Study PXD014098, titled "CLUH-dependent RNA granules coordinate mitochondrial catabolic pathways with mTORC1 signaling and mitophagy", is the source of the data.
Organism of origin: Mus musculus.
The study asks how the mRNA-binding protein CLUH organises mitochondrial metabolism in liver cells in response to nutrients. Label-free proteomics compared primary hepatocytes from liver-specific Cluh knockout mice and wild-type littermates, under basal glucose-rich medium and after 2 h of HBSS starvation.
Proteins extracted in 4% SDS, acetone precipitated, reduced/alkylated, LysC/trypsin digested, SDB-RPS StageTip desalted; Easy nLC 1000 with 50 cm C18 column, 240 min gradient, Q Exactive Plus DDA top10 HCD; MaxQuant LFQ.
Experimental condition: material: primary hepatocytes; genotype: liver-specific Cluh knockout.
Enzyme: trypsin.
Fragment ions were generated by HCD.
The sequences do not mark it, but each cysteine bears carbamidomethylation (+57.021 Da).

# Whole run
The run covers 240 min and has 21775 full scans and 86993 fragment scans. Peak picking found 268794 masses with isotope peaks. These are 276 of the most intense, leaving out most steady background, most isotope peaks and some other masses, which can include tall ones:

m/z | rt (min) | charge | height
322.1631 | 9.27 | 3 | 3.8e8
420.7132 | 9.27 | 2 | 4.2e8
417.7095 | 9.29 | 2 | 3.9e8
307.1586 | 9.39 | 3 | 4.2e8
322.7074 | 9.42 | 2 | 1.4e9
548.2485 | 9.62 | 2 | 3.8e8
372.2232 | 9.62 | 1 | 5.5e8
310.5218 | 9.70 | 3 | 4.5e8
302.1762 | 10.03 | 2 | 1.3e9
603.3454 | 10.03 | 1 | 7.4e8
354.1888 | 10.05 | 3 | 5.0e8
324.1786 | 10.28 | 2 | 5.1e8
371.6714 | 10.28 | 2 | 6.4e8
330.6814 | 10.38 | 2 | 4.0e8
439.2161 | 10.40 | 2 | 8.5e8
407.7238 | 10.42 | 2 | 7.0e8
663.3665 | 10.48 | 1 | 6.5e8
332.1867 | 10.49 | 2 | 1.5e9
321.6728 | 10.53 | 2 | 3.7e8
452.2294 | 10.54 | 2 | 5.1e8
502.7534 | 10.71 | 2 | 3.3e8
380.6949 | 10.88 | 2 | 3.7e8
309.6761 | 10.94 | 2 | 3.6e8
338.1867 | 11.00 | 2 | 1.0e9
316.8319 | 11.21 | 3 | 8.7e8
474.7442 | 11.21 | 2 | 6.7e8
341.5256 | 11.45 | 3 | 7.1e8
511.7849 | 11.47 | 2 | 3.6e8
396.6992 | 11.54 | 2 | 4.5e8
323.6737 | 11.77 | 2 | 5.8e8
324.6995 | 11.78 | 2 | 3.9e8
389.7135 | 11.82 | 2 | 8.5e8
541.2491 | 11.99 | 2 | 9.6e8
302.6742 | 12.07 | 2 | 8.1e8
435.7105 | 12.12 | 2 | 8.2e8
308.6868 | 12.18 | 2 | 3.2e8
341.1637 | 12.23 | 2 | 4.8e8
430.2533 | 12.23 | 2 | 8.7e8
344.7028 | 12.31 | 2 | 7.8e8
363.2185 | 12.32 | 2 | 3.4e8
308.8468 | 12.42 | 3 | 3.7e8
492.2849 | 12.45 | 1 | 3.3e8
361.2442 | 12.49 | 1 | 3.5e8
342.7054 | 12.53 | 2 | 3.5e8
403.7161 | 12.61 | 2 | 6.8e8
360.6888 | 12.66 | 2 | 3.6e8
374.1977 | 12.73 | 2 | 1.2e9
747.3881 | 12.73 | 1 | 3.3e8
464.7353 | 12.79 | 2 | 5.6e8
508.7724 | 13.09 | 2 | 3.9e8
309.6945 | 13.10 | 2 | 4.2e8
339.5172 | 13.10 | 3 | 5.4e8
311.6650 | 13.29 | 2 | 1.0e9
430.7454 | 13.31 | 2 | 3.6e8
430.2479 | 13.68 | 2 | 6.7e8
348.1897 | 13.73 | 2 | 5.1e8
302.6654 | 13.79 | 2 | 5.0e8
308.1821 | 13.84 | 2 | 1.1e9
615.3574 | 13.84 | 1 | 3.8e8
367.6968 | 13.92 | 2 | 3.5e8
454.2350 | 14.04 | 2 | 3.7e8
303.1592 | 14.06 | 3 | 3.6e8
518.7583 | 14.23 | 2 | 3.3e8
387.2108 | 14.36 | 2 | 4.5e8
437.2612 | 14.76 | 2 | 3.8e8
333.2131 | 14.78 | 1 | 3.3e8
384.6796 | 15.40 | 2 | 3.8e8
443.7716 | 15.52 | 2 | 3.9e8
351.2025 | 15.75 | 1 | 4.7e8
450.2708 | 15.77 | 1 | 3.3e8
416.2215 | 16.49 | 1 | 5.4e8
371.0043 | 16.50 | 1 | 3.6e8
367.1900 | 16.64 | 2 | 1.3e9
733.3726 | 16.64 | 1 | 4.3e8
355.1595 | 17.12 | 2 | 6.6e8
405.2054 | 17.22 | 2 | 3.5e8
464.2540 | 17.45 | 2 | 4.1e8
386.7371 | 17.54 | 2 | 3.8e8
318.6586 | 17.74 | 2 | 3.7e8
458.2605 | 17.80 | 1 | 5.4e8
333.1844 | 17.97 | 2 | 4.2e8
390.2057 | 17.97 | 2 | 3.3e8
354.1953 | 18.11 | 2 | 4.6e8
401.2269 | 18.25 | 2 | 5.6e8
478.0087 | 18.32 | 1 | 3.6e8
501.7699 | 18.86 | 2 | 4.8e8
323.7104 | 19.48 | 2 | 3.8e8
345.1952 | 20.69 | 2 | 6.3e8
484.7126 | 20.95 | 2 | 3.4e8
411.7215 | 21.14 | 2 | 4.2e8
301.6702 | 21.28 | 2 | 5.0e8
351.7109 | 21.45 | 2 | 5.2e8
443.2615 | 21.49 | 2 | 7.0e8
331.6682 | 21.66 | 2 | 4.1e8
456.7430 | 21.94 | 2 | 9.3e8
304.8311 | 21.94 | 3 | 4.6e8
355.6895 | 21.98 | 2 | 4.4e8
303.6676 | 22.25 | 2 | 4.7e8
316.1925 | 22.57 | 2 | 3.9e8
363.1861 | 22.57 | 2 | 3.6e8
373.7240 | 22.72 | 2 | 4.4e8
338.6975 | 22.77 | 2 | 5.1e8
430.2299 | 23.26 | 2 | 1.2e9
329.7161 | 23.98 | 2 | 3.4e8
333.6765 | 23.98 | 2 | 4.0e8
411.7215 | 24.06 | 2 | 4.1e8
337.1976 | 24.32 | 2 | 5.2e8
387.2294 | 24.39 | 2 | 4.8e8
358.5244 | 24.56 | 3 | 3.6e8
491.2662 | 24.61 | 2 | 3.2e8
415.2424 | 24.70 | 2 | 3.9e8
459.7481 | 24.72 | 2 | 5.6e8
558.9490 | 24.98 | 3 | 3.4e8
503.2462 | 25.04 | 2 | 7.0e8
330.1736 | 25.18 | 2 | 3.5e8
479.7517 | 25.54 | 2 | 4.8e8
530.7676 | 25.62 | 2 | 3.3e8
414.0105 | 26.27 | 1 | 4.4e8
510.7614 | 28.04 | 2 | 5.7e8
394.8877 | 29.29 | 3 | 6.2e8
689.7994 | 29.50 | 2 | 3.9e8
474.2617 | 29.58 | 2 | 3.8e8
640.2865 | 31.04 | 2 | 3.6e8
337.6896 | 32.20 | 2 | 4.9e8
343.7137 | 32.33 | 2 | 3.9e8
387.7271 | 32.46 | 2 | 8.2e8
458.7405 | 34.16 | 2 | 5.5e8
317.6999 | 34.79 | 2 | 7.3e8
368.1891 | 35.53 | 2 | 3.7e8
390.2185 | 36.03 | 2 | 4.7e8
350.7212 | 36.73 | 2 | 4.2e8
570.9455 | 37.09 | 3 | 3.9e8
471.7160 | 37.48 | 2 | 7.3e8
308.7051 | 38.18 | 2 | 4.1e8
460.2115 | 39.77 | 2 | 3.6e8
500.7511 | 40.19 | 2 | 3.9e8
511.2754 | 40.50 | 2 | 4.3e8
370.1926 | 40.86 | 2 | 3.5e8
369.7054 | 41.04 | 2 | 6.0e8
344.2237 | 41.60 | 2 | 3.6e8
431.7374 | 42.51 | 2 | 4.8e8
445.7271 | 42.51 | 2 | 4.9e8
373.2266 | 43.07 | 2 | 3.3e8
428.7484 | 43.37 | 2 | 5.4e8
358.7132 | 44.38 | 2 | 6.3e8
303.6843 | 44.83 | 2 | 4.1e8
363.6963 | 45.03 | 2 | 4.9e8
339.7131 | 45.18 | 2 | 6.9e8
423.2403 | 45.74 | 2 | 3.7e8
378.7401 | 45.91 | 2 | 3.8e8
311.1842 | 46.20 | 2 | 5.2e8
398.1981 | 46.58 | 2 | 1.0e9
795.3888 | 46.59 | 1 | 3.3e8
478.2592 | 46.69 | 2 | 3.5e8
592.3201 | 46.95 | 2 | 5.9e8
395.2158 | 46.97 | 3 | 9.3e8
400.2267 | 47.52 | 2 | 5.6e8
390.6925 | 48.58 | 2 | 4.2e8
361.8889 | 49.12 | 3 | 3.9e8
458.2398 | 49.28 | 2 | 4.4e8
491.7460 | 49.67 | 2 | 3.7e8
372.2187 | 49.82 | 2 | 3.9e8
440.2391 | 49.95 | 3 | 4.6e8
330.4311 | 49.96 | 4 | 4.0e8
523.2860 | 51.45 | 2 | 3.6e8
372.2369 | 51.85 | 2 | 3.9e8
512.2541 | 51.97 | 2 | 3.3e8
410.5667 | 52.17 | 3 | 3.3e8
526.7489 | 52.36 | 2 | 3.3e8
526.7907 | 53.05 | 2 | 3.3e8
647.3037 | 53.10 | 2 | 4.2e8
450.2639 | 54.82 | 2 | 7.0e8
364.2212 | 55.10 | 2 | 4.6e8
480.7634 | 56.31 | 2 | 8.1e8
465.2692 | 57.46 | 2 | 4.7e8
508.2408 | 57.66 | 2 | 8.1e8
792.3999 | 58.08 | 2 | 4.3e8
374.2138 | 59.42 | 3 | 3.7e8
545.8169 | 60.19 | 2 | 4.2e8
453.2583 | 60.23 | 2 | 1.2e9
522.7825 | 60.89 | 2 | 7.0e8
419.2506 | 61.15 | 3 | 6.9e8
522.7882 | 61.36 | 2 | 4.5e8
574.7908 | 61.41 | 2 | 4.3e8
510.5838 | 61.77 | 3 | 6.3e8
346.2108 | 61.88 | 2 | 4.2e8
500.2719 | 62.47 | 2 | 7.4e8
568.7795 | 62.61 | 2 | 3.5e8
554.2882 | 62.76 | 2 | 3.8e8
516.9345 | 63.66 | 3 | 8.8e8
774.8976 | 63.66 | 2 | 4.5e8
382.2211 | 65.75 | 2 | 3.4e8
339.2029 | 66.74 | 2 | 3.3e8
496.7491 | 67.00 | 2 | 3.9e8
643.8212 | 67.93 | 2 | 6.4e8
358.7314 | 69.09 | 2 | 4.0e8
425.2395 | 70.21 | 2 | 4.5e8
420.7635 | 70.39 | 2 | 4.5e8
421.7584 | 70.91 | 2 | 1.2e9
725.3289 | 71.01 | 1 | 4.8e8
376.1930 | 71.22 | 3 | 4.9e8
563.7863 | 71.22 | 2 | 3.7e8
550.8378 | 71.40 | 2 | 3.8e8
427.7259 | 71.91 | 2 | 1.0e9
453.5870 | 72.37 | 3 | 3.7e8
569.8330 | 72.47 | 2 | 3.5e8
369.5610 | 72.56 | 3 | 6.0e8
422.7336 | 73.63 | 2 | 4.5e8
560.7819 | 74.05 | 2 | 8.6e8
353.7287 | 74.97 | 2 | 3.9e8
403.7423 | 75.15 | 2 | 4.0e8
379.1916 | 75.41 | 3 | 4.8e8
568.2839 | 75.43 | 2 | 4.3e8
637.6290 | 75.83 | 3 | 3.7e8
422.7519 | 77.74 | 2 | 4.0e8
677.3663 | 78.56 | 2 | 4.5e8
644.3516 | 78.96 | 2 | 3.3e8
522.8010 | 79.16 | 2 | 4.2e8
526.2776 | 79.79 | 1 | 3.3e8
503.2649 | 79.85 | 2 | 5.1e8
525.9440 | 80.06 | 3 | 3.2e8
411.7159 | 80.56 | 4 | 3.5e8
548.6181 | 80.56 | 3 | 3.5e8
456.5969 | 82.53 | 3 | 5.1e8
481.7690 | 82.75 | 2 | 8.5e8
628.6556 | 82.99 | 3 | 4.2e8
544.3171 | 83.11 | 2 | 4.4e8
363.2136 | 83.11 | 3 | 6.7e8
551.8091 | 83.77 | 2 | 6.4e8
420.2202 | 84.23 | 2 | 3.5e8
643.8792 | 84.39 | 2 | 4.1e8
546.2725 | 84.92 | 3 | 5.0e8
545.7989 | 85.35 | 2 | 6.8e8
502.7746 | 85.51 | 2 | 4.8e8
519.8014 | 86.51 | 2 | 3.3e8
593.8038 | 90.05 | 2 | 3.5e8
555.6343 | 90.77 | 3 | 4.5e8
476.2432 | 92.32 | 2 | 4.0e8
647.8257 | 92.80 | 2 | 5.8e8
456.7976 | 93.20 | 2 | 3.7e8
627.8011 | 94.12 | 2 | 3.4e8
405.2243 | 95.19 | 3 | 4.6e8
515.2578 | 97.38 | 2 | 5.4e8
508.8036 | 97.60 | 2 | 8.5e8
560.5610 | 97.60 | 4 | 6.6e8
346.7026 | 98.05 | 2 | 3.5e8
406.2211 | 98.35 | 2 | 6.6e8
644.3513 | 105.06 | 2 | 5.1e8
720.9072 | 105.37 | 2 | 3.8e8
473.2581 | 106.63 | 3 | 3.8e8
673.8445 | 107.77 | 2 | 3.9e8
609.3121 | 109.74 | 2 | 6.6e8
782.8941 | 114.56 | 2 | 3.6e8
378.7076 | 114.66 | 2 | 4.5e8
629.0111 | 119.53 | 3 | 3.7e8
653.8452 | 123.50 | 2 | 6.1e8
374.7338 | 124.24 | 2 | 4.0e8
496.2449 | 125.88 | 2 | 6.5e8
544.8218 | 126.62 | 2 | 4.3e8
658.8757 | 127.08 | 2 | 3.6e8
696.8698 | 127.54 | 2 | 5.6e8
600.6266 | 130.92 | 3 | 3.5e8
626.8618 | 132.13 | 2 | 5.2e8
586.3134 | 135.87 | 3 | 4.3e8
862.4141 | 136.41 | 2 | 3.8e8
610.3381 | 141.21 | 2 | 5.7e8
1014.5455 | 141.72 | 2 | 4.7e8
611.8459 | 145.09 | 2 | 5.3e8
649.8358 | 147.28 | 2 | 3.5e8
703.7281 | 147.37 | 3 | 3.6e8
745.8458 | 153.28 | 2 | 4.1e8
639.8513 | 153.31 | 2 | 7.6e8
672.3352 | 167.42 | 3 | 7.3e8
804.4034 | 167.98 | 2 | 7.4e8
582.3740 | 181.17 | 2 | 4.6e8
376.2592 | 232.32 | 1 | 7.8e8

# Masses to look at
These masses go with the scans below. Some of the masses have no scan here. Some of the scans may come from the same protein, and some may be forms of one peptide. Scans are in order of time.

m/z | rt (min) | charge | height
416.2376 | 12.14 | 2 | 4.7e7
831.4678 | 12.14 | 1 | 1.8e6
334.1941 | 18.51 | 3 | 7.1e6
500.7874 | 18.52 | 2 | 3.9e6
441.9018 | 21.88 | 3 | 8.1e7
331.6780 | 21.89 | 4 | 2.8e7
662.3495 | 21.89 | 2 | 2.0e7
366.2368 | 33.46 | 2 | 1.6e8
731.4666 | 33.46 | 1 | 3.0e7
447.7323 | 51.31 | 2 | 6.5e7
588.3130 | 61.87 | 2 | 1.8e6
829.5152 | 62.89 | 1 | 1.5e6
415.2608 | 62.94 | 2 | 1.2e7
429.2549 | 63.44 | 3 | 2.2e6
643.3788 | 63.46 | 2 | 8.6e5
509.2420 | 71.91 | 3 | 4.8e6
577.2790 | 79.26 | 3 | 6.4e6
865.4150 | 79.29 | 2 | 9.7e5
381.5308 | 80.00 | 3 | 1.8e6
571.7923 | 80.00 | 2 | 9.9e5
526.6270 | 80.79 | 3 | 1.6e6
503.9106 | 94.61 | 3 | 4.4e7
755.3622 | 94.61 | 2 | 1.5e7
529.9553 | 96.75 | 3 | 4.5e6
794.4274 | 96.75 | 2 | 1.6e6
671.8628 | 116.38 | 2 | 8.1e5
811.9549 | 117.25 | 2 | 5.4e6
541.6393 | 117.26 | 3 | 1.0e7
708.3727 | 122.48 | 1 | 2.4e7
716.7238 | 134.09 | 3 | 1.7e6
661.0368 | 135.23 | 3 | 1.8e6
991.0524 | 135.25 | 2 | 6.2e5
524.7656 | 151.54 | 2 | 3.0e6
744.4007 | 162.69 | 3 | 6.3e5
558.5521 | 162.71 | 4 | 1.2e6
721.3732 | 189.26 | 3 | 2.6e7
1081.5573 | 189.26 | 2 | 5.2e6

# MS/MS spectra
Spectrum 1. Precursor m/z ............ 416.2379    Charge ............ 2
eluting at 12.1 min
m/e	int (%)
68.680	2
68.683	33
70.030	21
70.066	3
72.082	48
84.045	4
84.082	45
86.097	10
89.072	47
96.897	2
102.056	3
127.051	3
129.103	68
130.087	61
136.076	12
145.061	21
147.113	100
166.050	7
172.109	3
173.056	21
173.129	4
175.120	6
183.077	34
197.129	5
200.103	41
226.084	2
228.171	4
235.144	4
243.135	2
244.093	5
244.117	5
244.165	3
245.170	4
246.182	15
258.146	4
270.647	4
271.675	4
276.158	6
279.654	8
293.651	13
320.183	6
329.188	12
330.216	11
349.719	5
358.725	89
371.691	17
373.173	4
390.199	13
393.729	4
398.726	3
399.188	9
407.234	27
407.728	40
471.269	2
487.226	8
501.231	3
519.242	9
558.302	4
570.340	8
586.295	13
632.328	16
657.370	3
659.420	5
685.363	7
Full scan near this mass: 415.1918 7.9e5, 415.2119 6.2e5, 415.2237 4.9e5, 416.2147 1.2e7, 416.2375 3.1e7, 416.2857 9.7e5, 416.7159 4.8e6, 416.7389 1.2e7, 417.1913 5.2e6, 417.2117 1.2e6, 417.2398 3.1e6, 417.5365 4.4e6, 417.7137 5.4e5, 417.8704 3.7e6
Interpretation: N(deam)GGTRVVK 95%
Ion assignments: y1 +K (147.11), y2 +V (246.18), y6 (659.42), y6²⁺ (330.22), y7²⁺ +G (358.73), b2 +N(deam)G (173.06), b5 +GTR (487.23), b5²⁺ (244.12), b6 +V (586.30), b6²⁺ (293.65), b7 +V (685.36), y1-H2O (129.10), y1-NH3 (130.09), y2-H2O (228.17), y7-H2O²⁺ (349.72), a2 (145.06), a6 (558.30), a7 (657.37), prec-H2O²⁺ (407.23), prec-NH3²⁺ (407.73), imm V (72.08), imm K-NH3 (84.08)

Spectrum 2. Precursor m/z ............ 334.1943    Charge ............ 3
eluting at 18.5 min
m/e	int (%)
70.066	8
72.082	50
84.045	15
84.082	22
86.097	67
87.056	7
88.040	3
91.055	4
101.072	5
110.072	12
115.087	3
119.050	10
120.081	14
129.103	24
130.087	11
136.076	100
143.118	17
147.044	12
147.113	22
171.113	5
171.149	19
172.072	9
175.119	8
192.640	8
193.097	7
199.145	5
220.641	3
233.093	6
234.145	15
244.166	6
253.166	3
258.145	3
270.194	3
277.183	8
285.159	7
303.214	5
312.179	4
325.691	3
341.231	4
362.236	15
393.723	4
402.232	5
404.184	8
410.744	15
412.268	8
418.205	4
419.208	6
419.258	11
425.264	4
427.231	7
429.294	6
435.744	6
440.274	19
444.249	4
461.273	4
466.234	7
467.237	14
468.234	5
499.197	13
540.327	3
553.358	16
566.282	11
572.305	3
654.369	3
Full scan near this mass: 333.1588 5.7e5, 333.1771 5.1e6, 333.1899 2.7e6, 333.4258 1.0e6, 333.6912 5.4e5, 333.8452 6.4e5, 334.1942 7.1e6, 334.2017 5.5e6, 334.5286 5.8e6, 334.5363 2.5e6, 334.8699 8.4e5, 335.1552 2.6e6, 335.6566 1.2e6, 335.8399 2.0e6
Interpretation: YNGLIHRK 99%
Ion assignments: y1 +K (147.11), y2 +R (303.21), y3 +H (440.27), y3²⁺ (220.64), y4 +I (553.36), y4²⁺ (277.18), y6²⁺ +GL (362.24), y7²⁺ +N (419.26), y1-H2O (129.10), y1-NH3 (130.09), y7-NH3²⁺ (410.74), int(GL-CO) (143.12), int(GL) (171.11), int(NG) (172.07), imm K-NH3 (84.08), imm L/I (86.10), imm N (87.06), imm H (110.07), imm Y (136.08)
Further peaks fit a co-eluting peptide: IRAAQNISK, 3+, precursor 334.20. Ions: y2 (234.15), b2 (270.19), b3 (341.23), b4 (412.27), y4 (461.27), b5 (540.33), b6 (654.37)

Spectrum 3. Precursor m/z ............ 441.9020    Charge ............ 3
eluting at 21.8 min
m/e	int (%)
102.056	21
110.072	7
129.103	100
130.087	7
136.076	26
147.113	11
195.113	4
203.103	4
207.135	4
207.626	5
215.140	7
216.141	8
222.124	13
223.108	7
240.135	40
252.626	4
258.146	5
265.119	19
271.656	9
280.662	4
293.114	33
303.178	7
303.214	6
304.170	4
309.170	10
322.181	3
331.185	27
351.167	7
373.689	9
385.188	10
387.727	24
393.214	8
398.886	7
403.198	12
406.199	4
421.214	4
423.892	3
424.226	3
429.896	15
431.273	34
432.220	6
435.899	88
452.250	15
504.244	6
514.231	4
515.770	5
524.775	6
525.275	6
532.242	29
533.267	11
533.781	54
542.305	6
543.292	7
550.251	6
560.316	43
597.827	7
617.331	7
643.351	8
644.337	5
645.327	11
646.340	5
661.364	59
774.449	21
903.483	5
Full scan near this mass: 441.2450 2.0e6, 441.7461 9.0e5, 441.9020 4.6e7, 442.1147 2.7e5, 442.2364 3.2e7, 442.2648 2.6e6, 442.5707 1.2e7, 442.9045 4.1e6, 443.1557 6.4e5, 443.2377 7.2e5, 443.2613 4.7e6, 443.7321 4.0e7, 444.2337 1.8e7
Interpretation: EKYEITEQRK 99%
Ion assignments: y1 +K (147.11), y2 +R (303.21), y3 +Q (431.27), y3²⁺ (216.14), y4 +E (560.32), y4²⁺ (280.66), y5 +T (661.36), y5²⁺ (331.19), y6 +I (774.45), y6²⁺ (387.73), y7 +E (903.48), y7²⁺ (452.25), y8²⁺ +Y (533.78), y9²⁺ +K (597.83), y9³⁺ (398.89), b2 +EK (258.15), b4 +YE (550.25), y1-H2O (129.10), y1-NH3 (130.09), y3-NH3²⁺ (207.63), y4-H2O (542.31), y4-NH3 (543.29), y4-H2O²⁺ (271.66), y5-H2O (643.35), y5-NH3 (644.34), y5-H2O²⁺ (322.18), y8-H2O²⁺ (524.78), b2-H2O (240.14), b3-H2O (403.20), b4-H2O (532.24), b5-H2O (645.33), b6-H2O²⁺ (373.69), a1 (102.06), a3 (393.21), prec-H2O³⁺ (435.90), int(IT) (215.14), int(YE-CO) (265.12), int(YE) (293.11), int(YEI) (406.20), imm Y (136.08), y8-H2O²⁺ isotope (525.28)

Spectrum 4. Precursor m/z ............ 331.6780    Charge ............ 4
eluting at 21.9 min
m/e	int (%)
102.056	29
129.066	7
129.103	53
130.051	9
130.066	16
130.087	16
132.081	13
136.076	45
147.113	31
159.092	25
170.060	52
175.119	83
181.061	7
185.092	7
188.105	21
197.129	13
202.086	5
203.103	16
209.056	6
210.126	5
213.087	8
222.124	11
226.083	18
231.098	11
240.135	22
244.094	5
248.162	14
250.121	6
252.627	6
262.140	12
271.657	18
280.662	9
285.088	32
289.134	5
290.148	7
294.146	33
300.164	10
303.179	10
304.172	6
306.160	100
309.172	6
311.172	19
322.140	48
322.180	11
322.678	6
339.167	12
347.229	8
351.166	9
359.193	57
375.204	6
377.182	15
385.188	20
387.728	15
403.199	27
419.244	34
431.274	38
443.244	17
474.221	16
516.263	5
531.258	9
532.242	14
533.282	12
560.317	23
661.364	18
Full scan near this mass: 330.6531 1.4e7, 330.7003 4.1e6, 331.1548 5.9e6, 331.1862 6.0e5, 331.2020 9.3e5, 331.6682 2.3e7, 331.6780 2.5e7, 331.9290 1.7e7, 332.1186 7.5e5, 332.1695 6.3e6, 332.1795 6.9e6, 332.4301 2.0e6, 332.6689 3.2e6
The same neutral mass as scan 3, in a different charge state and at about the same time. Recurring here: scan 3's y1, y3, y4, y4²⁺, y5 and y6²⁺.
Interpretation: EKYEITEQRK 99%
Ion assignments: y1 +K (147.11), y3 +QR (431.27), y4 +E (560.32), y4²⁺ (280.66), y5 +T (661.36), y6²⁺ +I (387.73), y1-H2O (129.10), y1-NH3 (130.09), y4-H2O²⁺ (271.66), y5-H2O²⁺ (322.18), y7-H2O²⁺ (443.24), b2-H2O (240.14), b3-H2O (403.20), b4-H2O (532.24), a1 (102.06), imm Y (136.08)

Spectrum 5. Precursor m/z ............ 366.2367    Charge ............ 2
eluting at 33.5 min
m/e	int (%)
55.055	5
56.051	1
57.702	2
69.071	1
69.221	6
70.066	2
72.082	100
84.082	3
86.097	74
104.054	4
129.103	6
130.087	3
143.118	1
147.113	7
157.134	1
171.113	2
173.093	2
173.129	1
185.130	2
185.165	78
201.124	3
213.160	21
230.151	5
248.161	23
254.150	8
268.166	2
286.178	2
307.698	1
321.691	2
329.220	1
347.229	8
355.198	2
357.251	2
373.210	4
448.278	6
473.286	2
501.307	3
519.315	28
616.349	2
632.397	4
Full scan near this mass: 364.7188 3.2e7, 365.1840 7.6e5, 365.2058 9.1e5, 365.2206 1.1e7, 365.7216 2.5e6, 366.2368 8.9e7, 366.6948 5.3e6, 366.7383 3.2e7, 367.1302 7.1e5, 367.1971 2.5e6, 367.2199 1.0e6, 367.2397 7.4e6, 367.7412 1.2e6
Interpretation: VLATVTK 95%
Ion assignments: y1 +K (147.11), y2 +T (248.16), y3 +V (347.23), y4 +T (448.28), y5 +A (519.32), y6 +L (632.40), b2 +VL (213.16), y1-H2O (129.10), y1-NH3 (130.09), y2-H2O (230.15), y3-H2O (329.22), y5-H2O (501.31), y6-H2O²⁺ (307.70), a2 (185.17), int(LA-CO) (157.13), int(AT) (173.09), int(TV-CO) (173.13), int(LA) (185.13), int(TV) (201.12), int(LAT-H2O) (268.17), int(LAT) (286.18), int(ATVT) (373.21), imm V (72.08), imm K-NH3 (84.08), imm L/I (86.10)

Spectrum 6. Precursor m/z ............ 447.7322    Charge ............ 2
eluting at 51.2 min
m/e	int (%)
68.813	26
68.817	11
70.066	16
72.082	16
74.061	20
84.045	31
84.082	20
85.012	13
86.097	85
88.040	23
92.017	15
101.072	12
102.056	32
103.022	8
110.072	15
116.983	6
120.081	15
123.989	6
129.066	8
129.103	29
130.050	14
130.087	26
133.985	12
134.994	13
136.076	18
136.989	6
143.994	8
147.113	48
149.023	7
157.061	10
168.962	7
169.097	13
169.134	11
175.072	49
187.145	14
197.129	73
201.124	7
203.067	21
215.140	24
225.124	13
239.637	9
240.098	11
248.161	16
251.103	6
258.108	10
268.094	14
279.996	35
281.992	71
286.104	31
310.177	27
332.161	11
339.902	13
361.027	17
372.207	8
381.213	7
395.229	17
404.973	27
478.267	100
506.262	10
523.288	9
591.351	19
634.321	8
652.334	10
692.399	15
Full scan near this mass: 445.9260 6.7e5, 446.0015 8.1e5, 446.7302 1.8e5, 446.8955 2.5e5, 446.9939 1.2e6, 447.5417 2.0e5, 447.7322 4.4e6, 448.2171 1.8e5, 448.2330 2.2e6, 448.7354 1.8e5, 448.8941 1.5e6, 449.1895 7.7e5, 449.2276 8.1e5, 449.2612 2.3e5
Interpretation: DSTLPAYK 99%
Ion assignments: y1 +K (147.11), y2 +Y (310.18), y3 +A (381.21), y4 +P (478.27), y4²⁺ (239.64), y5 +L (591.35), y6 +T (692.40), b2 +DS (203.07), y1-H2O (129.10), y1-NH3 (130.09), b3-H2O (286.10), a1 (88.04), a2 (175.07), int(PAY) (332.16), imm P (70.07), imm T (74.06), imm K-NH3 (84.08), imm L/I (86.10), imm Y (136.08)

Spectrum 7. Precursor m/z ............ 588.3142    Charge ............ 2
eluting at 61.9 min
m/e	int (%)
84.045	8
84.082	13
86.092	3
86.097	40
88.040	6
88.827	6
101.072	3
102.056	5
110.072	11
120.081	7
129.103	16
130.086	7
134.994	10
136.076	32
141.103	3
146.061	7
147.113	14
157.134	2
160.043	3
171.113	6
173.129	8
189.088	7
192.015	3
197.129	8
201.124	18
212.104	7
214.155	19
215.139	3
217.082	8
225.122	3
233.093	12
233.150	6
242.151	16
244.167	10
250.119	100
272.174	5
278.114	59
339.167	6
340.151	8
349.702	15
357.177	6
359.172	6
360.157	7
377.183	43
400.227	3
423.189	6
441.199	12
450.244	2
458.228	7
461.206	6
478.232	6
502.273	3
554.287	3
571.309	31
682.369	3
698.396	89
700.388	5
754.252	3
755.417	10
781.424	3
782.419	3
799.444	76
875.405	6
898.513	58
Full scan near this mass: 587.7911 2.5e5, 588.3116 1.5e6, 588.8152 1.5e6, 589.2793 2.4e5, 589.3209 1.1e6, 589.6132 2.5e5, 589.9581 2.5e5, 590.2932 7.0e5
Interpretation: NYVTPVNRNV 90%
Ion assignments: y4 (502.27), y6 +PV (698.40), y6²⁺ (349.70), y7 +T (799.44), y7²⁺ (400.23), y8 +V (898.51), b2 +NY (278.11), b3 +V (377.18), b4 +T (478.23), y7-NH3 (782.42), b3-H2O (359.17), b3-NH3 (360.16), b4-NH3 (461.21), a2 (250.12), int(VT-CO) (173.13), int(PV) (197.13), int(VT) (201.12), imm Y (136.08)

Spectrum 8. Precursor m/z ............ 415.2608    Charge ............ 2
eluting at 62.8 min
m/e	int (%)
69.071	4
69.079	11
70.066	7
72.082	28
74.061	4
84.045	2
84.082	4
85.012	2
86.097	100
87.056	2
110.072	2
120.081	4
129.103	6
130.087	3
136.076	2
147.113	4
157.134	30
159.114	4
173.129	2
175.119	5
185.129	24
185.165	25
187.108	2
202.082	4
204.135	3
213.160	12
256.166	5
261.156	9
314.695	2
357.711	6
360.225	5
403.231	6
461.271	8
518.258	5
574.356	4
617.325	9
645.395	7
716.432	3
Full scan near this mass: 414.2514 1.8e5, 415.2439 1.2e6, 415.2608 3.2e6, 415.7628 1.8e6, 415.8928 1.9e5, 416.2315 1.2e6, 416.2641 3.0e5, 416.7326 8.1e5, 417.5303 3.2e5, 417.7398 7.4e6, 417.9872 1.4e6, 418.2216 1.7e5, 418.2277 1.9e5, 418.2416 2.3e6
Interpretation: IAALTVGGK 99%
Ion assignments: y1 +K (147.11), y2 +G (204.14), y3 +G (261.16), y4 +V (360.23), y5 +T (461.27), y6 +L (574.36), y7 +A (645.40), y8 +A (716.43), b2 +IA (185.13), b3 +A (256.17), y1-H2O (129.10), y1-NH3 (130.09), y2-NH3 (187.11), a2 (157.13), imm V (72.08), imm T (74.06), imm K-NH3 (84.08), imm L/I (86.10)

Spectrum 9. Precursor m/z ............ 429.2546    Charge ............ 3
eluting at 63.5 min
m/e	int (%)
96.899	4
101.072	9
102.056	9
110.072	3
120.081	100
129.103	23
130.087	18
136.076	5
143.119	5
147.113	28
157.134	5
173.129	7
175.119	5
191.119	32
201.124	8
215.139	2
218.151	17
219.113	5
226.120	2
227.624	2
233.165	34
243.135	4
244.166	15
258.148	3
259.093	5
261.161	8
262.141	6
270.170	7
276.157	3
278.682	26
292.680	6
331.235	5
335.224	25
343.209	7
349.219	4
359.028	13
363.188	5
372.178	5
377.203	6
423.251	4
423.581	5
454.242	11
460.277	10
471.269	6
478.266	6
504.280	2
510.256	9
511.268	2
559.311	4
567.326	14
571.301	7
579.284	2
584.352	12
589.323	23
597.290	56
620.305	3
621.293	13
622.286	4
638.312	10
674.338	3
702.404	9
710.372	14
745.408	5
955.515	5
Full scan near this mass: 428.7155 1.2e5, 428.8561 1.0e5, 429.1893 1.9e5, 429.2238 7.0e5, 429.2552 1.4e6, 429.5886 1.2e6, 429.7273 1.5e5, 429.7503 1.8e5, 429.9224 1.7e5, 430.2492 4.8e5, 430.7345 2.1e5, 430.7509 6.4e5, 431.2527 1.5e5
Interpretation: KRGEILEEIAK 99%
Ion assignments: y1 +K (147.11), y2 +A (218.15), y3 +I (331.24), y4 +E (460.28), y5 +E (589.32), y6 +L (702.40), b4 (471.27), b5 +I (584.35), b5²⁺ (292.68), b6²⁺ +L (349.22), b8 +EE (955.52), b8²⁺ (478.27), y1-H2O (129.10), y1-NH3 (130.09), y2-NH3 (201.12), b4-NH3 (454.24), b4-NH3²⁺ (227.62), b5-NH3 (567.33), prec-H2O³⁺ (423.25), prec-NH3³⁺ (423.58), int(LEE) (372.18), imm E (102.06)

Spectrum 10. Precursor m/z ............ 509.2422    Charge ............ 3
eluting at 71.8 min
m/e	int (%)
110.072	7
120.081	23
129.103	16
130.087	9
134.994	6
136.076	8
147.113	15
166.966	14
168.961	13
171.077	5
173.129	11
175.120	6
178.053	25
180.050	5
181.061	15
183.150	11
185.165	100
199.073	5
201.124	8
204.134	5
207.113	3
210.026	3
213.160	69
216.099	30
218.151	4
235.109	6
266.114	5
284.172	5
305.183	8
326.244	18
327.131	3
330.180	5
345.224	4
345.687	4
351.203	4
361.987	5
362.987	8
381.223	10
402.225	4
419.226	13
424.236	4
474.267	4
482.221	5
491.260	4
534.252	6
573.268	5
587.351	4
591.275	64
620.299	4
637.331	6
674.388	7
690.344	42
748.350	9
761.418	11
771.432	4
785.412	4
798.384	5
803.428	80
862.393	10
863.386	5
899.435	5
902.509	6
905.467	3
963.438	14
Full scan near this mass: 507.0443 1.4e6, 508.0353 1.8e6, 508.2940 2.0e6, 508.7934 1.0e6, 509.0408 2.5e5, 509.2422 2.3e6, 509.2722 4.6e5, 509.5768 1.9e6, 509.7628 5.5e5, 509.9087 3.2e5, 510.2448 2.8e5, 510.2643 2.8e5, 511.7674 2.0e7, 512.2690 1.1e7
Interpretation: SQFSLTNGM(ox)YPHK 99%
Ion assignments: y1 +K (147.11), y2 +H (284.17), y3 +P (381.22), y6 +GM(ox)Y (748.35), y7 +N (862.39), y8 +T (963.44), y8²⁺ (482.22), b2 +SQ (216.10), y1-H2O (129.10), y1-NH3 (130.09), y8-CH4SO (899.44), y10-H2O²⁺ (573.27), b2-NH3 (199.07), imm H (110.07), imm F (120.08), imm Y (136.08)

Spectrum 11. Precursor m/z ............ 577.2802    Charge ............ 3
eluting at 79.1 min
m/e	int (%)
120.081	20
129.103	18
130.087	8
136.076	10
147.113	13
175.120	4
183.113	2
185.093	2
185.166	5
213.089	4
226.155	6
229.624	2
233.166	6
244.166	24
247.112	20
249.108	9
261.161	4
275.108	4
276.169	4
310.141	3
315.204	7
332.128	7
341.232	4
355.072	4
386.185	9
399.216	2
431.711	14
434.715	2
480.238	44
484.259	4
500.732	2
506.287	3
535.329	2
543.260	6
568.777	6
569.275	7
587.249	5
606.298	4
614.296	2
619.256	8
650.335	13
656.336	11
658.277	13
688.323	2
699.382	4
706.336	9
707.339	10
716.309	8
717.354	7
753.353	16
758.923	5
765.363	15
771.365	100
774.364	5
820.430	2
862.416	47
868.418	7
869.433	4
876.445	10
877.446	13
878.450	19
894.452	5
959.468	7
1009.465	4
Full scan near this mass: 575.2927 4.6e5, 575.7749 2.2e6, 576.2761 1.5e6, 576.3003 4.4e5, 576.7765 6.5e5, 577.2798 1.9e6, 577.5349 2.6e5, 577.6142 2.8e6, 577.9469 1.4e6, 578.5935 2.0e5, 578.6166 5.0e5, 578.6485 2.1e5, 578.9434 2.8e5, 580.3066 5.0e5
Interpretation: LAREGEDPPDGFMAPK 99%
Ion assignments: y1 +K (147.11), y2 +P (244.17), y3 +A (315.20), y6 +GFM (650.34), y7 +D (765.36), y8 +P (862.42), y8²⁺ (431.71), y9 +P (959.47), y9²⁺ (480.24), b3 +LAR (341.23), b6 +EGE (656.34), b7 +D (771.37), b7²⁺ (386.19), b8 +P (868.42), b8²⁺ (434.72), y1-H2O (129.10), y1-NH3 (130.09), y2-H2O (226.16), b7-H2O (753.35), int(DP-CO) (185.09), int(DP) (213.09), int(DPP) (310.14), int(PDGFMA) (619.26), imm F (120.08)

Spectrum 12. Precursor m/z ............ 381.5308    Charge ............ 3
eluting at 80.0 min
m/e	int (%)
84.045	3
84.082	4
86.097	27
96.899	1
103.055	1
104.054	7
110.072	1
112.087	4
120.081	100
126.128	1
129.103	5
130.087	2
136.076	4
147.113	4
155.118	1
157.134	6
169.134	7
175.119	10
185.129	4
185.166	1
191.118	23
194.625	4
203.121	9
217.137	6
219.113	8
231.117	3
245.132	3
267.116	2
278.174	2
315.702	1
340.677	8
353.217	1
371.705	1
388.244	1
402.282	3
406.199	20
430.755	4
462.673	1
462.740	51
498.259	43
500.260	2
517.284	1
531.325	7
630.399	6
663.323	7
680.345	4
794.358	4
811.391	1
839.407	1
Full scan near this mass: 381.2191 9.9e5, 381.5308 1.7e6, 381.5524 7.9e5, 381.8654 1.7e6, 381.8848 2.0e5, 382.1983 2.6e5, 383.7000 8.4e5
Interpretation: FALMYEGRR 99%
Ion assignments: y1 +R (175.12), y3 +GR (388.24), y3²⁺ (194.63), y4 +E (517.28), y5 +Y (680.35), y5²⁺ (340.68), y6 +M (811.39), y6²⁺ (406.20), y7²⁺ +L (462.74), y8²⁺ +A (498.26), b2 +FA (219.11), y4-NH3 (500.26), y5-NH3 (663.32), b7-H2O (794.36), a2 (191.12), int(AL-CO) (157.13), int(AL) (185.13), int(LM-CO) (217.14), int(LM) (245.13), imm E-H2O (84.05), imm L/I (86.10), imm M (104.05), imm R-NH3 (112.09), imm F (120.08), imm Y (136.08)

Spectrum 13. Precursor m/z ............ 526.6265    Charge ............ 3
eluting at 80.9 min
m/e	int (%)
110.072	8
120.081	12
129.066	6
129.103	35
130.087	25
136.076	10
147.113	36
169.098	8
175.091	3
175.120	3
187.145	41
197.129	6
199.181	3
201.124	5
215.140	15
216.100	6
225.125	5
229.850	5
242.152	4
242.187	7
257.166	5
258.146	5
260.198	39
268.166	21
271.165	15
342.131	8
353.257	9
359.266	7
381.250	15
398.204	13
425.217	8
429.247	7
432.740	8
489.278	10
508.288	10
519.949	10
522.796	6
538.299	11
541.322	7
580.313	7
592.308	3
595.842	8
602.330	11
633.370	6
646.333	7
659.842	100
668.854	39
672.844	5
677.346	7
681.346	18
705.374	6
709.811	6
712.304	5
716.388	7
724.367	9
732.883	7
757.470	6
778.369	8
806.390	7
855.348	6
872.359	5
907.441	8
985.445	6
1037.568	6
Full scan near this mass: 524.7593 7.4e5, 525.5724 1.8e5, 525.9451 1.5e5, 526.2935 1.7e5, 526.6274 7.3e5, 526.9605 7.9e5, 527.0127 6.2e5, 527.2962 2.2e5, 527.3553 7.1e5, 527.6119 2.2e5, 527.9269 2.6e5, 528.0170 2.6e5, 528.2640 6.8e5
Interpretation: RRVEPPELPEDLK 99%
Ion assignments: y1 +K (147.11), y2 +L (260.20), b4 (541.32), b4²⁺ (271.17), b7²⁺ +PPE (432.74), b8²⁺ +L (489.28), b10²⁺ +PE (602.33), b11²⁺ +D (659.84), b12²⁺ +L (716.39), y1-H2O (129.10), y1-NH3 (130.09), y2-H2O (242.19), int(PED) (342.13)

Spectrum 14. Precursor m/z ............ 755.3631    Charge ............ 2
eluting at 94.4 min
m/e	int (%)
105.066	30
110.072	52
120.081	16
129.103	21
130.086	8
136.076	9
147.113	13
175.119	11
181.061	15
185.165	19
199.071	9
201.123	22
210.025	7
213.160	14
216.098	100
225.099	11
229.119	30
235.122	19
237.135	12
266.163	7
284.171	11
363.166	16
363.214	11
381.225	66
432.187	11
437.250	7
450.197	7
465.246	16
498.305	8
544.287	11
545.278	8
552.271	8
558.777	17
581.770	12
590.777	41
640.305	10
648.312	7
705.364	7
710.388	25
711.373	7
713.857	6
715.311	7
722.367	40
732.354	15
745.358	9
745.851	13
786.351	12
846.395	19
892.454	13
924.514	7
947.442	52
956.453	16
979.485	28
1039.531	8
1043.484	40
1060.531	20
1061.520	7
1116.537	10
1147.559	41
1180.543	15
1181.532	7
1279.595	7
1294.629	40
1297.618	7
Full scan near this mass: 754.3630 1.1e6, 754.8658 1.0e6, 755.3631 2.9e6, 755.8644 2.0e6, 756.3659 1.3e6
Compared with scan 10, the neutral mass is about 15.99 Da lighter. Recurring here: that scan's b2, y1, y2 and y3. Shifted by that mass: that scan's y6 to 732.35, y7 to 846.40, y8 to 947.44.
Interpretation: SQFSLTNGMYPHK 99%
Ion assignments: y1 +K (147.11), y2 +H (284.17), y3 +P (381.23), y4 +Y (544.29), y6 +GM (732.35), y7 +N (846.40), y8 +T (947.44), y9 +L (1060.53), y10 +S (1147.56), y11 +F (1294.63), b2 +SQ (216.10), b3 +F (363.17), b4 +S (450.20), y1-H2O (129.10), y1-NH3 (130.09), y2-H2O (266.16), y3-H2O (363.21), b2-NH3 (199.07), b4-H2O (432.19), b5-H2O (545.28), int(SL) (201.12), int(PH) (235.12), imm H (110.07), imm F (120.08), imm Y (136.08)
Further peaks fit a co-eluting peptide: DIVHSGLAYTM(ox)ER, 2+, precursor 754.36. Ions: y1 (175.12), b2 (229.12), b4 (465.25), y5 (715.31), y6 (786.35), y8 (956.45), y9 (1043.48), y10 (1180.54)

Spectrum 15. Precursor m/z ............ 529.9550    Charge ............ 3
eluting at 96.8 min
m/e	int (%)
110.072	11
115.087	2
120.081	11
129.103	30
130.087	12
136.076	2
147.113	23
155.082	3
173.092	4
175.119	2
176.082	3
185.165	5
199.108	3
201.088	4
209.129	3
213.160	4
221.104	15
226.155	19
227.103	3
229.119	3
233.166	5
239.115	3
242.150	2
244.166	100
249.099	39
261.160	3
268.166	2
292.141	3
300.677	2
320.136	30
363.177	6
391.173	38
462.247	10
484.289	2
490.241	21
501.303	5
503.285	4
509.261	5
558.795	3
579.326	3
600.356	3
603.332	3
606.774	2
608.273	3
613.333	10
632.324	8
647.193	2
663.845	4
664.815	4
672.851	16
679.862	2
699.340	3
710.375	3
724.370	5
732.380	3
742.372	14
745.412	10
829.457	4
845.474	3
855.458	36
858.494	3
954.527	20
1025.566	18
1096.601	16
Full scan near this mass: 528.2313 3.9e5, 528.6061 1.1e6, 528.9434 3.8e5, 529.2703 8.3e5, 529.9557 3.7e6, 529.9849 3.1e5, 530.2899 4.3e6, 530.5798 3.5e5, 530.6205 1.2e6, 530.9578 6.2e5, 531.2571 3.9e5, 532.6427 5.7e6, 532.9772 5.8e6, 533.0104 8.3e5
Interpretation: (pyro)-QHAAVLEERVLDPK 99%
Ion assignments: y1 +K (147.11), y2 +P (244.17), b2 +(pyro)-QH (249.10), b3 +A (320.14), b4 +A (391.17), b5 +V (490.24), b6 +L (603.33), b9²⁺ +EER (509.26), b10²⁺ +V (558.80), b12²⁺ +LD (672.85), y1-H2O (129.10), y1-NH3 (130.09), y2-H2O (226.16), b12-H2O²⁺ (663.85), a2 (221.10), a3 (292.14), a4 (363.18), a5 (462.25), int(VL-CO) (185.17), int(VL) (213.16), int(LD) (229.12), int(AAV) (242.15), int(RVLD) (484.29), imm H (110.07)
Further peaks fit a co-eluting peptide: EAILEDLQK, 2+, precursor 529.79. Ions: b2 (201.09), y4 (503.29), y5 (632.32), y6 (745.41), y7 (858.49)

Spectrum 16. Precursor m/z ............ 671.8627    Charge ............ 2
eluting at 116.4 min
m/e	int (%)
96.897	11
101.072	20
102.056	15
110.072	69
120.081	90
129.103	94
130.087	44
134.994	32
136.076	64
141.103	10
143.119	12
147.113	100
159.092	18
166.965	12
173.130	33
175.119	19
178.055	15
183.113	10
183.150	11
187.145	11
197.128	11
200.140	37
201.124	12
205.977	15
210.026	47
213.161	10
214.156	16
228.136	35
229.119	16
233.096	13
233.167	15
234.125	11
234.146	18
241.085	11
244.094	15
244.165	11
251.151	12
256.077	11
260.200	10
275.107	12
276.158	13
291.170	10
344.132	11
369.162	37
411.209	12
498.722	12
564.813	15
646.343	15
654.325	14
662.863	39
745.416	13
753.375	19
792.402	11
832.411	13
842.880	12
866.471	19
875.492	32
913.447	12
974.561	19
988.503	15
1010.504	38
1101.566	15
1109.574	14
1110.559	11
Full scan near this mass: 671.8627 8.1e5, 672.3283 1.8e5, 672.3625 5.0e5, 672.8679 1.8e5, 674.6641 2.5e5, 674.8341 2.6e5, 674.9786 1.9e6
Interpretation: no confident match

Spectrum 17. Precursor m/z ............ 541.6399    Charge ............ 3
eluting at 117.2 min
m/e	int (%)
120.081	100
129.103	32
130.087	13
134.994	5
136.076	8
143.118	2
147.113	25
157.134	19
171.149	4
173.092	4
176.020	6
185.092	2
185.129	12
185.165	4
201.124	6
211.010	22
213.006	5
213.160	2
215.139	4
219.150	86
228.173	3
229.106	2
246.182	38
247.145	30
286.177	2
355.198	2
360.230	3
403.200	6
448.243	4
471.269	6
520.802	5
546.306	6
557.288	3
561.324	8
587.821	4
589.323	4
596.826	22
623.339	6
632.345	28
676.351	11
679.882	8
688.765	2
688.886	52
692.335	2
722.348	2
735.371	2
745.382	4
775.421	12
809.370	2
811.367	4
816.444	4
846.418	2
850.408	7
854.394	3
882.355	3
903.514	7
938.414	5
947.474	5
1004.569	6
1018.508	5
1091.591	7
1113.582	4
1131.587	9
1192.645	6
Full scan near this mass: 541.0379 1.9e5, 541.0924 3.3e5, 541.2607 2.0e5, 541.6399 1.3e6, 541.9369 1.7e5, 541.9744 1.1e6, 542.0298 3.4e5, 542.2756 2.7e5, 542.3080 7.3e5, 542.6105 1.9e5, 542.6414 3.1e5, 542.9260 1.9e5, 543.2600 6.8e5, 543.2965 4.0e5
Interpretation: FVIATSTKVDISDVK 99%
Ion assignments: y1 +K (147.11), y2 +V (246.18), y4 +SD (448.24), y5 +I (561.32), y6 +D (676.35), y7 +V (775.42), y8 +K (903.51), y9 +T (1004.57), y10 +S (1091.59), y10²⁺ (546.31), y11 +T (1192.65), y11²⁺ (596.83), y12²⁺ +A (632.35), y13²⁺ +I (688.89), b2 +FV (247.15), b3 +I (360.23), y1-H2O (129.10), y1-NH3 (130.09), y2-H2O (228.17), y11-H2O²⁺ (587.82), y13-H2O²⁺ (679.88), b12-NH3²⁺ (623.34), a2 (219.15), int(IA-CO) (157.13), int(AT) (173.09), int(IA) (185.13), int(VI-CO) (185.17), int(IS) (201.12), int(VI) (213.16), int(IAT) (286.18), imm F (120.08)

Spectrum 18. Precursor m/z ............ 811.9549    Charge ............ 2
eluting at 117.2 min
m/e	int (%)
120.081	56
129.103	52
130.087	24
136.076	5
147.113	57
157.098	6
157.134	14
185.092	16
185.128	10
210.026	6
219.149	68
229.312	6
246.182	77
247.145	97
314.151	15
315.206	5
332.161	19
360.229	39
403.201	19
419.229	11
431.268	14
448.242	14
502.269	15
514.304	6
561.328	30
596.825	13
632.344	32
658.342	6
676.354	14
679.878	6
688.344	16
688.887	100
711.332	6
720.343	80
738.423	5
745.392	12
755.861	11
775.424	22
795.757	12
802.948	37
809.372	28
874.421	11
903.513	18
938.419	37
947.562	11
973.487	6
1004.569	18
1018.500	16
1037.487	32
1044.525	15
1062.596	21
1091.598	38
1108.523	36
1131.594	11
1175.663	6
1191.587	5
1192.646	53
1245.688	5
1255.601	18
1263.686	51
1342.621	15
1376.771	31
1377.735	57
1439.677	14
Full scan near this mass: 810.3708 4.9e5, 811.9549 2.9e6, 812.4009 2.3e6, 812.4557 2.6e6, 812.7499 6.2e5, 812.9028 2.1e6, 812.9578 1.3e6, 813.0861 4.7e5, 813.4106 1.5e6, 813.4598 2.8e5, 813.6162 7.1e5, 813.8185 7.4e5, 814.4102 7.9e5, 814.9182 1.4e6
Same neutral mass as scan 17, in a different charge state and at about the same time. Recurring here: that scan's y7, y8, y9, y10, y11, y11²⁺, y12²⁺ and y13²⁺.
Interpretation: FVIATSTKVDISDVK 99%
Ion assignments: y1 +K (147.11), y2 +V (246.18), y4 +SD (448.24), y5 +I (561.33), y6 +D (676.35), y7 +V (775.42), y8 +K (903.51), y9 +T (1004.57), y10 +S (1091.60), y11 +T (1192.65), y11²⁺ (596.83), y12 +A (1263.69), y12²⁺ (632.34), y13 +I (1376.77), y13²⁺ (688.89), y14²⁺ +V (738.42), b2 +FV (247.15), b3 +I (360.23), b4 +A (431.27), b9 (947.56), b10 +D (1062.60), b11 +I (1175.66), b13 +SD (1377.74), y1-H2O (129.10), y1-NH3 (130.09), y6-H2O (658.34), y13-H2O²⁺ (679.88), b5-H2O (514.30), b12-NH3 (1245.69), a2 (219.15), prec-H2O²⁺ (802.95), imm F (120.08)
Further peaks fit a co-eluting peptide: IAPSFAVESM(ox)EDALK, 2+, precursor 812.40. Ions: b2 (185.13), y7 (809.37), y8 (938.42), y9 (1037.49), y10 (1108.52), y11 (1255.60), y12 (1342.62), y13 (1439.68)

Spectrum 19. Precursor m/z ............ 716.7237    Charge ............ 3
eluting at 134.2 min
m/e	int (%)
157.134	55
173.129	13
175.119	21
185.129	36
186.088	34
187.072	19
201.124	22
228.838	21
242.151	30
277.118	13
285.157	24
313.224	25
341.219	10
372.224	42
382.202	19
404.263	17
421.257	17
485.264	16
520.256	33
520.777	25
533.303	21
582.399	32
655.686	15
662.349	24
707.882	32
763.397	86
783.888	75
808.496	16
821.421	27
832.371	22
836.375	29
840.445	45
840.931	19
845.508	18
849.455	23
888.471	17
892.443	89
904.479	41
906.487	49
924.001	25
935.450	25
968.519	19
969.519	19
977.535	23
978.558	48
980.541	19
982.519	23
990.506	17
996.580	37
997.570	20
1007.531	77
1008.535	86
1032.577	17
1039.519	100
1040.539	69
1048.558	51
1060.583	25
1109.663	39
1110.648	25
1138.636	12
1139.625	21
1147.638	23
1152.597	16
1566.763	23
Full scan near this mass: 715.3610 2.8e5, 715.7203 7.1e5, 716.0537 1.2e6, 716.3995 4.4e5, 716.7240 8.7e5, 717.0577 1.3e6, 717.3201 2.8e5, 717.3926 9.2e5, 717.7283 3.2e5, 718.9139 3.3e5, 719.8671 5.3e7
Interpretation: ALGVKLPETSLFETEETRK 99%
Ion assignments: y3 +TRK (404.26), y4 +E (533.30), y5 +E (662.35), y6 +T (763.40), y6²⁺ (382.20), y7 +E (892.44), y8²⁺ +F (520.26), y9 +L (1152.60), y13 (1566.76), y13²⁺ (783.89), y15²⁺ +KL (904.48), y17²⁺ +GV (982.52), b2 +AL (185.13), b3 +G (242.15), b4 +V (341.22), b6 +KL (582.40), b8 +PE (808.50), b10 +TS (996.58), b11 +L (1109.66), b10-H2O (978.56), a2 (157.13), a4 (313.22), int(SL-CO) (173.13), int(SL) (201.12), int(FE) (277.12)

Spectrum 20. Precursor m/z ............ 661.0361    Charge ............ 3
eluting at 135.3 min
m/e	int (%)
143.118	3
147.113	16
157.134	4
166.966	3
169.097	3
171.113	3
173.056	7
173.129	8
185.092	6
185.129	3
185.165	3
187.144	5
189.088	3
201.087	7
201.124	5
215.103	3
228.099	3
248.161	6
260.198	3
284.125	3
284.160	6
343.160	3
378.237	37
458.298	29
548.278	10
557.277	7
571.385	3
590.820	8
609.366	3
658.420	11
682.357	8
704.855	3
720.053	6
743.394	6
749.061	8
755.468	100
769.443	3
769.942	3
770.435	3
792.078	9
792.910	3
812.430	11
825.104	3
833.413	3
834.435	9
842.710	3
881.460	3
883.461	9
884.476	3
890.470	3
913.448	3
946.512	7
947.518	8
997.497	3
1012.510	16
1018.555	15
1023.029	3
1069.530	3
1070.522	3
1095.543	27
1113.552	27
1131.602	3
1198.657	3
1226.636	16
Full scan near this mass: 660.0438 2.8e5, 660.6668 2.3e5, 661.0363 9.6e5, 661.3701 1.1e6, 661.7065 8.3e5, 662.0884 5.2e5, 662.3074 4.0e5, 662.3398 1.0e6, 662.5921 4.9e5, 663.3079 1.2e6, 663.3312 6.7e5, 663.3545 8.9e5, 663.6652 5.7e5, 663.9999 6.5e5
Interpretation: VDQIRAEAETLPSLPITK 99%
Ion assignments: y1 +K (147.11), y2 +T (248.16), y4 +PI (458.30), y5 +L (571.39), y6 +S (658.42), y7 +P (755.47), y7²⁺ (378.24), b2 +VD (215.10), b3 +Q (343.16), b7 (812.43), b8 +A (883.46), b9 +E (1012.51), b10 +T (1113.55), b10²⁺ (557.28), b11 +L (1226.64), b10-H2O (1095.54), b10-H2O²⁺ (548.28), int(SL-CO) (173.13), int(PS) (185.09), int(AE) (201.09), int(SL) (201.12), int(PSLPIT) (609.37)

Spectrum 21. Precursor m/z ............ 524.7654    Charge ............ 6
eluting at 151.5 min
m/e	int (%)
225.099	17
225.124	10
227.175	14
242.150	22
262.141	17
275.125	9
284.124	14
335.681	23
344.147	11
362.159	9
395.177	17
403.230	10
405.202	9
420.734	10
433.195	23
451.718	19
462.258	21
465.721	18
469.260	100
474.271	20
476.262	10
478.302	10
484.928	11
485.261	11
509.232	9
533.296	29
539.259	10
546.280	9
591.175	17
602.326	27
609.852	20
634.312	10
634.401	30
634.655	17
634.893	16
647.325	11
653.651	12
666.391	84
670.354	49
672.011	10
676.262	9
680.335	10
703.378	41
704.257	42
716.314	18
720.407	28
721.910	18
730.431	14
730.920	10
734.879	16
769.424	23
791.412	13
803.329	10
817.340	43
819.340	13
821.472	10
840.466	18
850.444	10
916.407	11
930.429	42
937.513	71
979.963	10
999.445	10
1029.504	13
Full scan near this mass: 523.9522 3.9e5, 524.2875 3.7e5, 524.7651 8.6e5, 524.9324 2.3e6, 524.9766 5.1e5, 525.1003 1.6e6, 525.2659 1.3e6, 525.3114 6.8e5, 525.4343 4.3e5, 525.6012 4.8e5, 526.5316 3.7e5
Interpretation: unidentified

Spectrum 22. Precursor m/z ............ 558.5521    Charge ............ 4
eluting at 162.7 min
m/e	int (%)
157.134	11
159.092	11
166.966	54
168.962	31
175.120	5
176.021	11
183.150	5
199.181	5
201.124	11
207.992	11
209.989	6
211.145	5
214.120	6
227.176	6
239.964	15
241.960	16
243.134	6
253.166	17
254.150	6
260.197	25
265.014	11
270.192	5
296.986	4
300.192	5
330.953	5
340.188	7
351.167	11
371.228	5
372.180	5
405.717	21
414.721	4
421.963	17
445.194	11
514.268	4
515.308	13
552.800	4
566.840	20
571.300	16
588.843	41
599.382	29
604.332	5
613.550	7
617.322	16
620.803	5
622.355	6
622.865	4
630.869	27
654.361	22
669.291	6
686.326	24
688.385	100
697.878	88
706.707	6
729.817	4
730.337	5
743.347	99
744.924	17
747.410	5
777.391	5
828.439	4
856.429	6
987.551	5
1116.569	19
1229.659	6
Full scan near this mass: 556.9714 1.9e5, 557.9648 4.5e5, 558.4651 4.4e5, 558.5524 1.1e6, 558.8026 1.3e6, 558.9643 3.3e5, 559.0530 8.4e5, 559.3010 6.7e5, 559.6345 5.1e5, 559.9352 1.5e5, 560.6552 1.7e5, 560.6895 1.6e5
Interpretation: IRWDDGLDQYRLTPLELK 99%
Ion assignments: y2 +LK (260.20), y5 +PLE (599.38), y5²⁺ (300.19), y9²⁺ (566.84), y10²⁺ +Q (630.87), y11²⁺ +D (688.39), y12²⁺ +L (744.92), y17³⁺ (706.71), b2 +IR (270.19), b4 +WD (571.30), b5 +D (686.33), b6 +G (743.35), b6²⁺ (372.18), b7 +L (856.43), y3-H2O (371.23), y10-NH3²⁺ (622.36), b2-NH3 (253.17), a7 (828.44), int(PL-CO) (183.15), int(PL) (211.15), int(LE) (243.13), int(PLE) (340.19), imm W (159.09)

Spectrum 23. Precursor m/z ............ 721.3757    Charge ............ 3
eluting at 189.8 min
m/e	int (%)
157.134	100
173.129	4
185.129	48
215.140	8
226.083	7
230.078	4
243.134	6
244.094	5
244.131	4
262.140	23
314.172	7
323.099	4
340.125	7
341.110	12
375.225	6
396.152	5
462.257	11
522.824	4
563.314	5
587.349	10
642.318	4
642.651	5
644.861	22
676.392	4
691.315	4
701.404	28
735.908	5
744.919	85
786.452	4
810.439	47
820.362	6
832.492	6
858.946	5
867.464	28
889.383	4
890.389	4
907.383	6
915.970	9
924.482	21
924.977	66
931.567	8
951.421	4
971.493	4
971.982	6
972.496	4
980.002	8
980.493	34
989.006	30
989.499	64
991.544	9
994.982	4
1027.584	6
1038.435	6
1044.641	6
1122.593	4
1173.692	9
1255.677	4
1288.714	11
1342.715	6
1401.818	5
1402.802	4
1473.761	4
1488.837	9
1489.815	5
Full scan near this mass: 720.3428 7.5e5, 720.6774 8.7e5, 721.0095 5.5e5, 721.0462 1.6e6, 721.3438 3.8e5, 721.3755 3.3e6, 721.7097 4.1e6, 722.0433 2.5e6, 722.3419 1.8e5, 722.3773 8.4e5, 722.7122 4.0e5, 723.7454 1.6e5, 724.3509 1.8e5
Interpretation: ALENNMSLDEIVRLTSIDK at M+1 90%
Ion assignments: y2 +DK (262.14), y3 +I (375.23), y4 +S (462.26), y6 +LT (676.39), y7 +R (832.49), y8 +V (931.57), y9 +I (1044.64), y9²⁺ (522.82), y10 +E (1173.69), y10²⁺ (587.35), y11 +D (1288.71), y11²⁺ (644.86), y12²⁺ +L (701.40), y13 +S (1488.84), y13²⁺ (744.92), y14²⁺ +M (810.44), y15²⁺ +N (867.46), y16²⁺ +N (924.48), y17²⁺ +E (989.01), b2 +AL (185.13), b3 +E (314.17), y2-H2O (244.13), y13-H2O²⁺ (735.91), y15-NH3²⁺ (858.95), y16-NH3²⁺ (915.97), y17-H2O²⁺ (980.00), y17-NH3²⁺ (980.49), a2 (157.13), int(LT) (215.14), int(EN-H2O) (226.08), int(LE) (243.13), int(EN) (244.09), y16²⁺ isotope (924.98), y17²⁺ isotope (989.50)

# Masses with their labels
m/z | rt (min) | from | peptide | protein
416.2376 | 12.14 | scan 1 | N(deam)GGTRVVK | Rpl6
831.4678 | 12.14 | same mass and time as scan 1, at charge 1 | N(deam)GGTRVVK | Rpl6
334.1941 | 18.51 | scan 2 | YNGLIHRK | Rpl28
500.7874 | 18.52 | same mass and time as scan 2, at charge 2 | YNGLIHRK | Rpl28
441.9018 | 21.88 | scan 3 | EKYEITEQRK | Rpl6
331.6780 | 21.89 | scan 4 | EKYEITEQRK | Rpl6
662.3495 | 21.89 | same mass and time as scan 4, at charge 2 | EKYEITEQRK | Rpl6
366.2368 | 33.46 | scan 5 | VLATVTK | Rpl6
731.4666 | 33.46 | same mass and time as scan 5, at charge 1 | VLATVTK | Rpl6
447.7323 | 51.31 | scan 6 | DSTLPAYK | Mrpl3
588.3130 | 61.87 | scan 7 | NYVTPVNRNV | Grb2
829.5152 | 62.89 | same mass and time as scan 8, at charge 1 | IAALTVGGK | Mrpl3
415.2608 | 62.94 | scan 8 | IAALTVGGK | Mrpl3
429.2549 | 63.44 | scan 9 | KRGEILEEIAK | Rbm47
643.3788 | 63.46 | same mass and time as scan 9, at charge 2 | KRGEILEEIAK | Rbm47
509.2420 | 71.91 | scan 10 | SQFSLTNGM(ox)YPHK | Rpl6
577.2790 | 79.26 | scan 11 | LAREGEDPPDGFMAPK | Papss2
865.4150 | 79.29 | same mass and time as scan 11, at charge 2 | LAREGEDPPDGFMAPK | Papss2
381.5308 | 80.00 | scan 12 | FALMYEGRR | Papss2
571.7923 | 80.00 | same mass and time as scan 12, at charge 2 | FALMYEGRR | Papss2
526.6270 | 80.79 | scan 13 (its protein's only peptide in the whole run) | RRVEPPELPEDLK | Them6 (rests on one peptide)
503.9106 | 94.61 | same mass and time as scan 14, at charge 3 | SQFSLTNGMYPHK | Rpl6
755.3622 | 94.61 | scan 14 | SQFSLTNGMYPHK | Rpl6
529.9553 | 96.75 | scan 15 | (pyro)-QHAAVLEERVLDPK | Papss2
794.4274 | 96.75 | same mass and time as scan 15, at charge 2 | (pyro)-QHAAVLEERVLDPK | Papss2
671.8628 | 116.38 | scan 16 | not assigned | -
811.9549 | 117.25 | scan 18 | FVIATSTKVDISDVK | Rpl6
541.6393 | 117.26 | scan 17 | FVIATSTKVDISDVK | Rpl6
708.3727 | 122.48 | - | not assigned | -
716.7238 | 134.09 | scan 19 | ALGVKLPETSLFETEETRK | Kars1
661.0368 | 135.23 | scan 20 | VDQIRAEAETLPSLPITK | Papss2
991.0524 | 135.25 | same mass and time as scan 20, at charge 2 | VDQIRAEAETLPSLPITK | Papss2
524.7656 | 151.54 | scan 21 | not assigned | -
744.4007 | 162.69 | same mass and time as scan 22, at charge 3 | IRWDDGLDQYRLTPLELK | Papss2
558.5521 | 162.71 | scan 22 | IRWDDGLDQYRLTPLELK | Papss2
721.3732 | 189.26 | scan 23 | ALENNMSLDEIVRLTSIDK at M+1 | Cps1
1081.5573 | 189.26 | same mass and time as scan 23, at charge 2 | ALENNMSLDEIVRLTSIDK at M+1 | Cps1

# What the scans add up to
- Scans 1, 3, 4, 5, 10, 14, 17 and 18: 5 peptides of Large ribosomal subunit protein eL6 (Rpl6, P47911). These scans cover residues 96-102, 109-116, 201-215, 246-255 and 281-293 of its 296 residues.
- Scans 6 and 8: 2 peptides of Large ribosomal subunit protein uL3m (Mrpl3, Q99N95). These scans cover residues 142-150 and 301-308 of its 348 residues.
- Scans 11, 12, 15, 20 and 22: 5 peptides of Bifunctional 3'-phosphoadenosine 5'-phosphosulfate synthase 2 (Papss2, O88428). These scans cover residues 235-252, 322-330, 383-400, 467-480 and 590-605 of its 621 residues.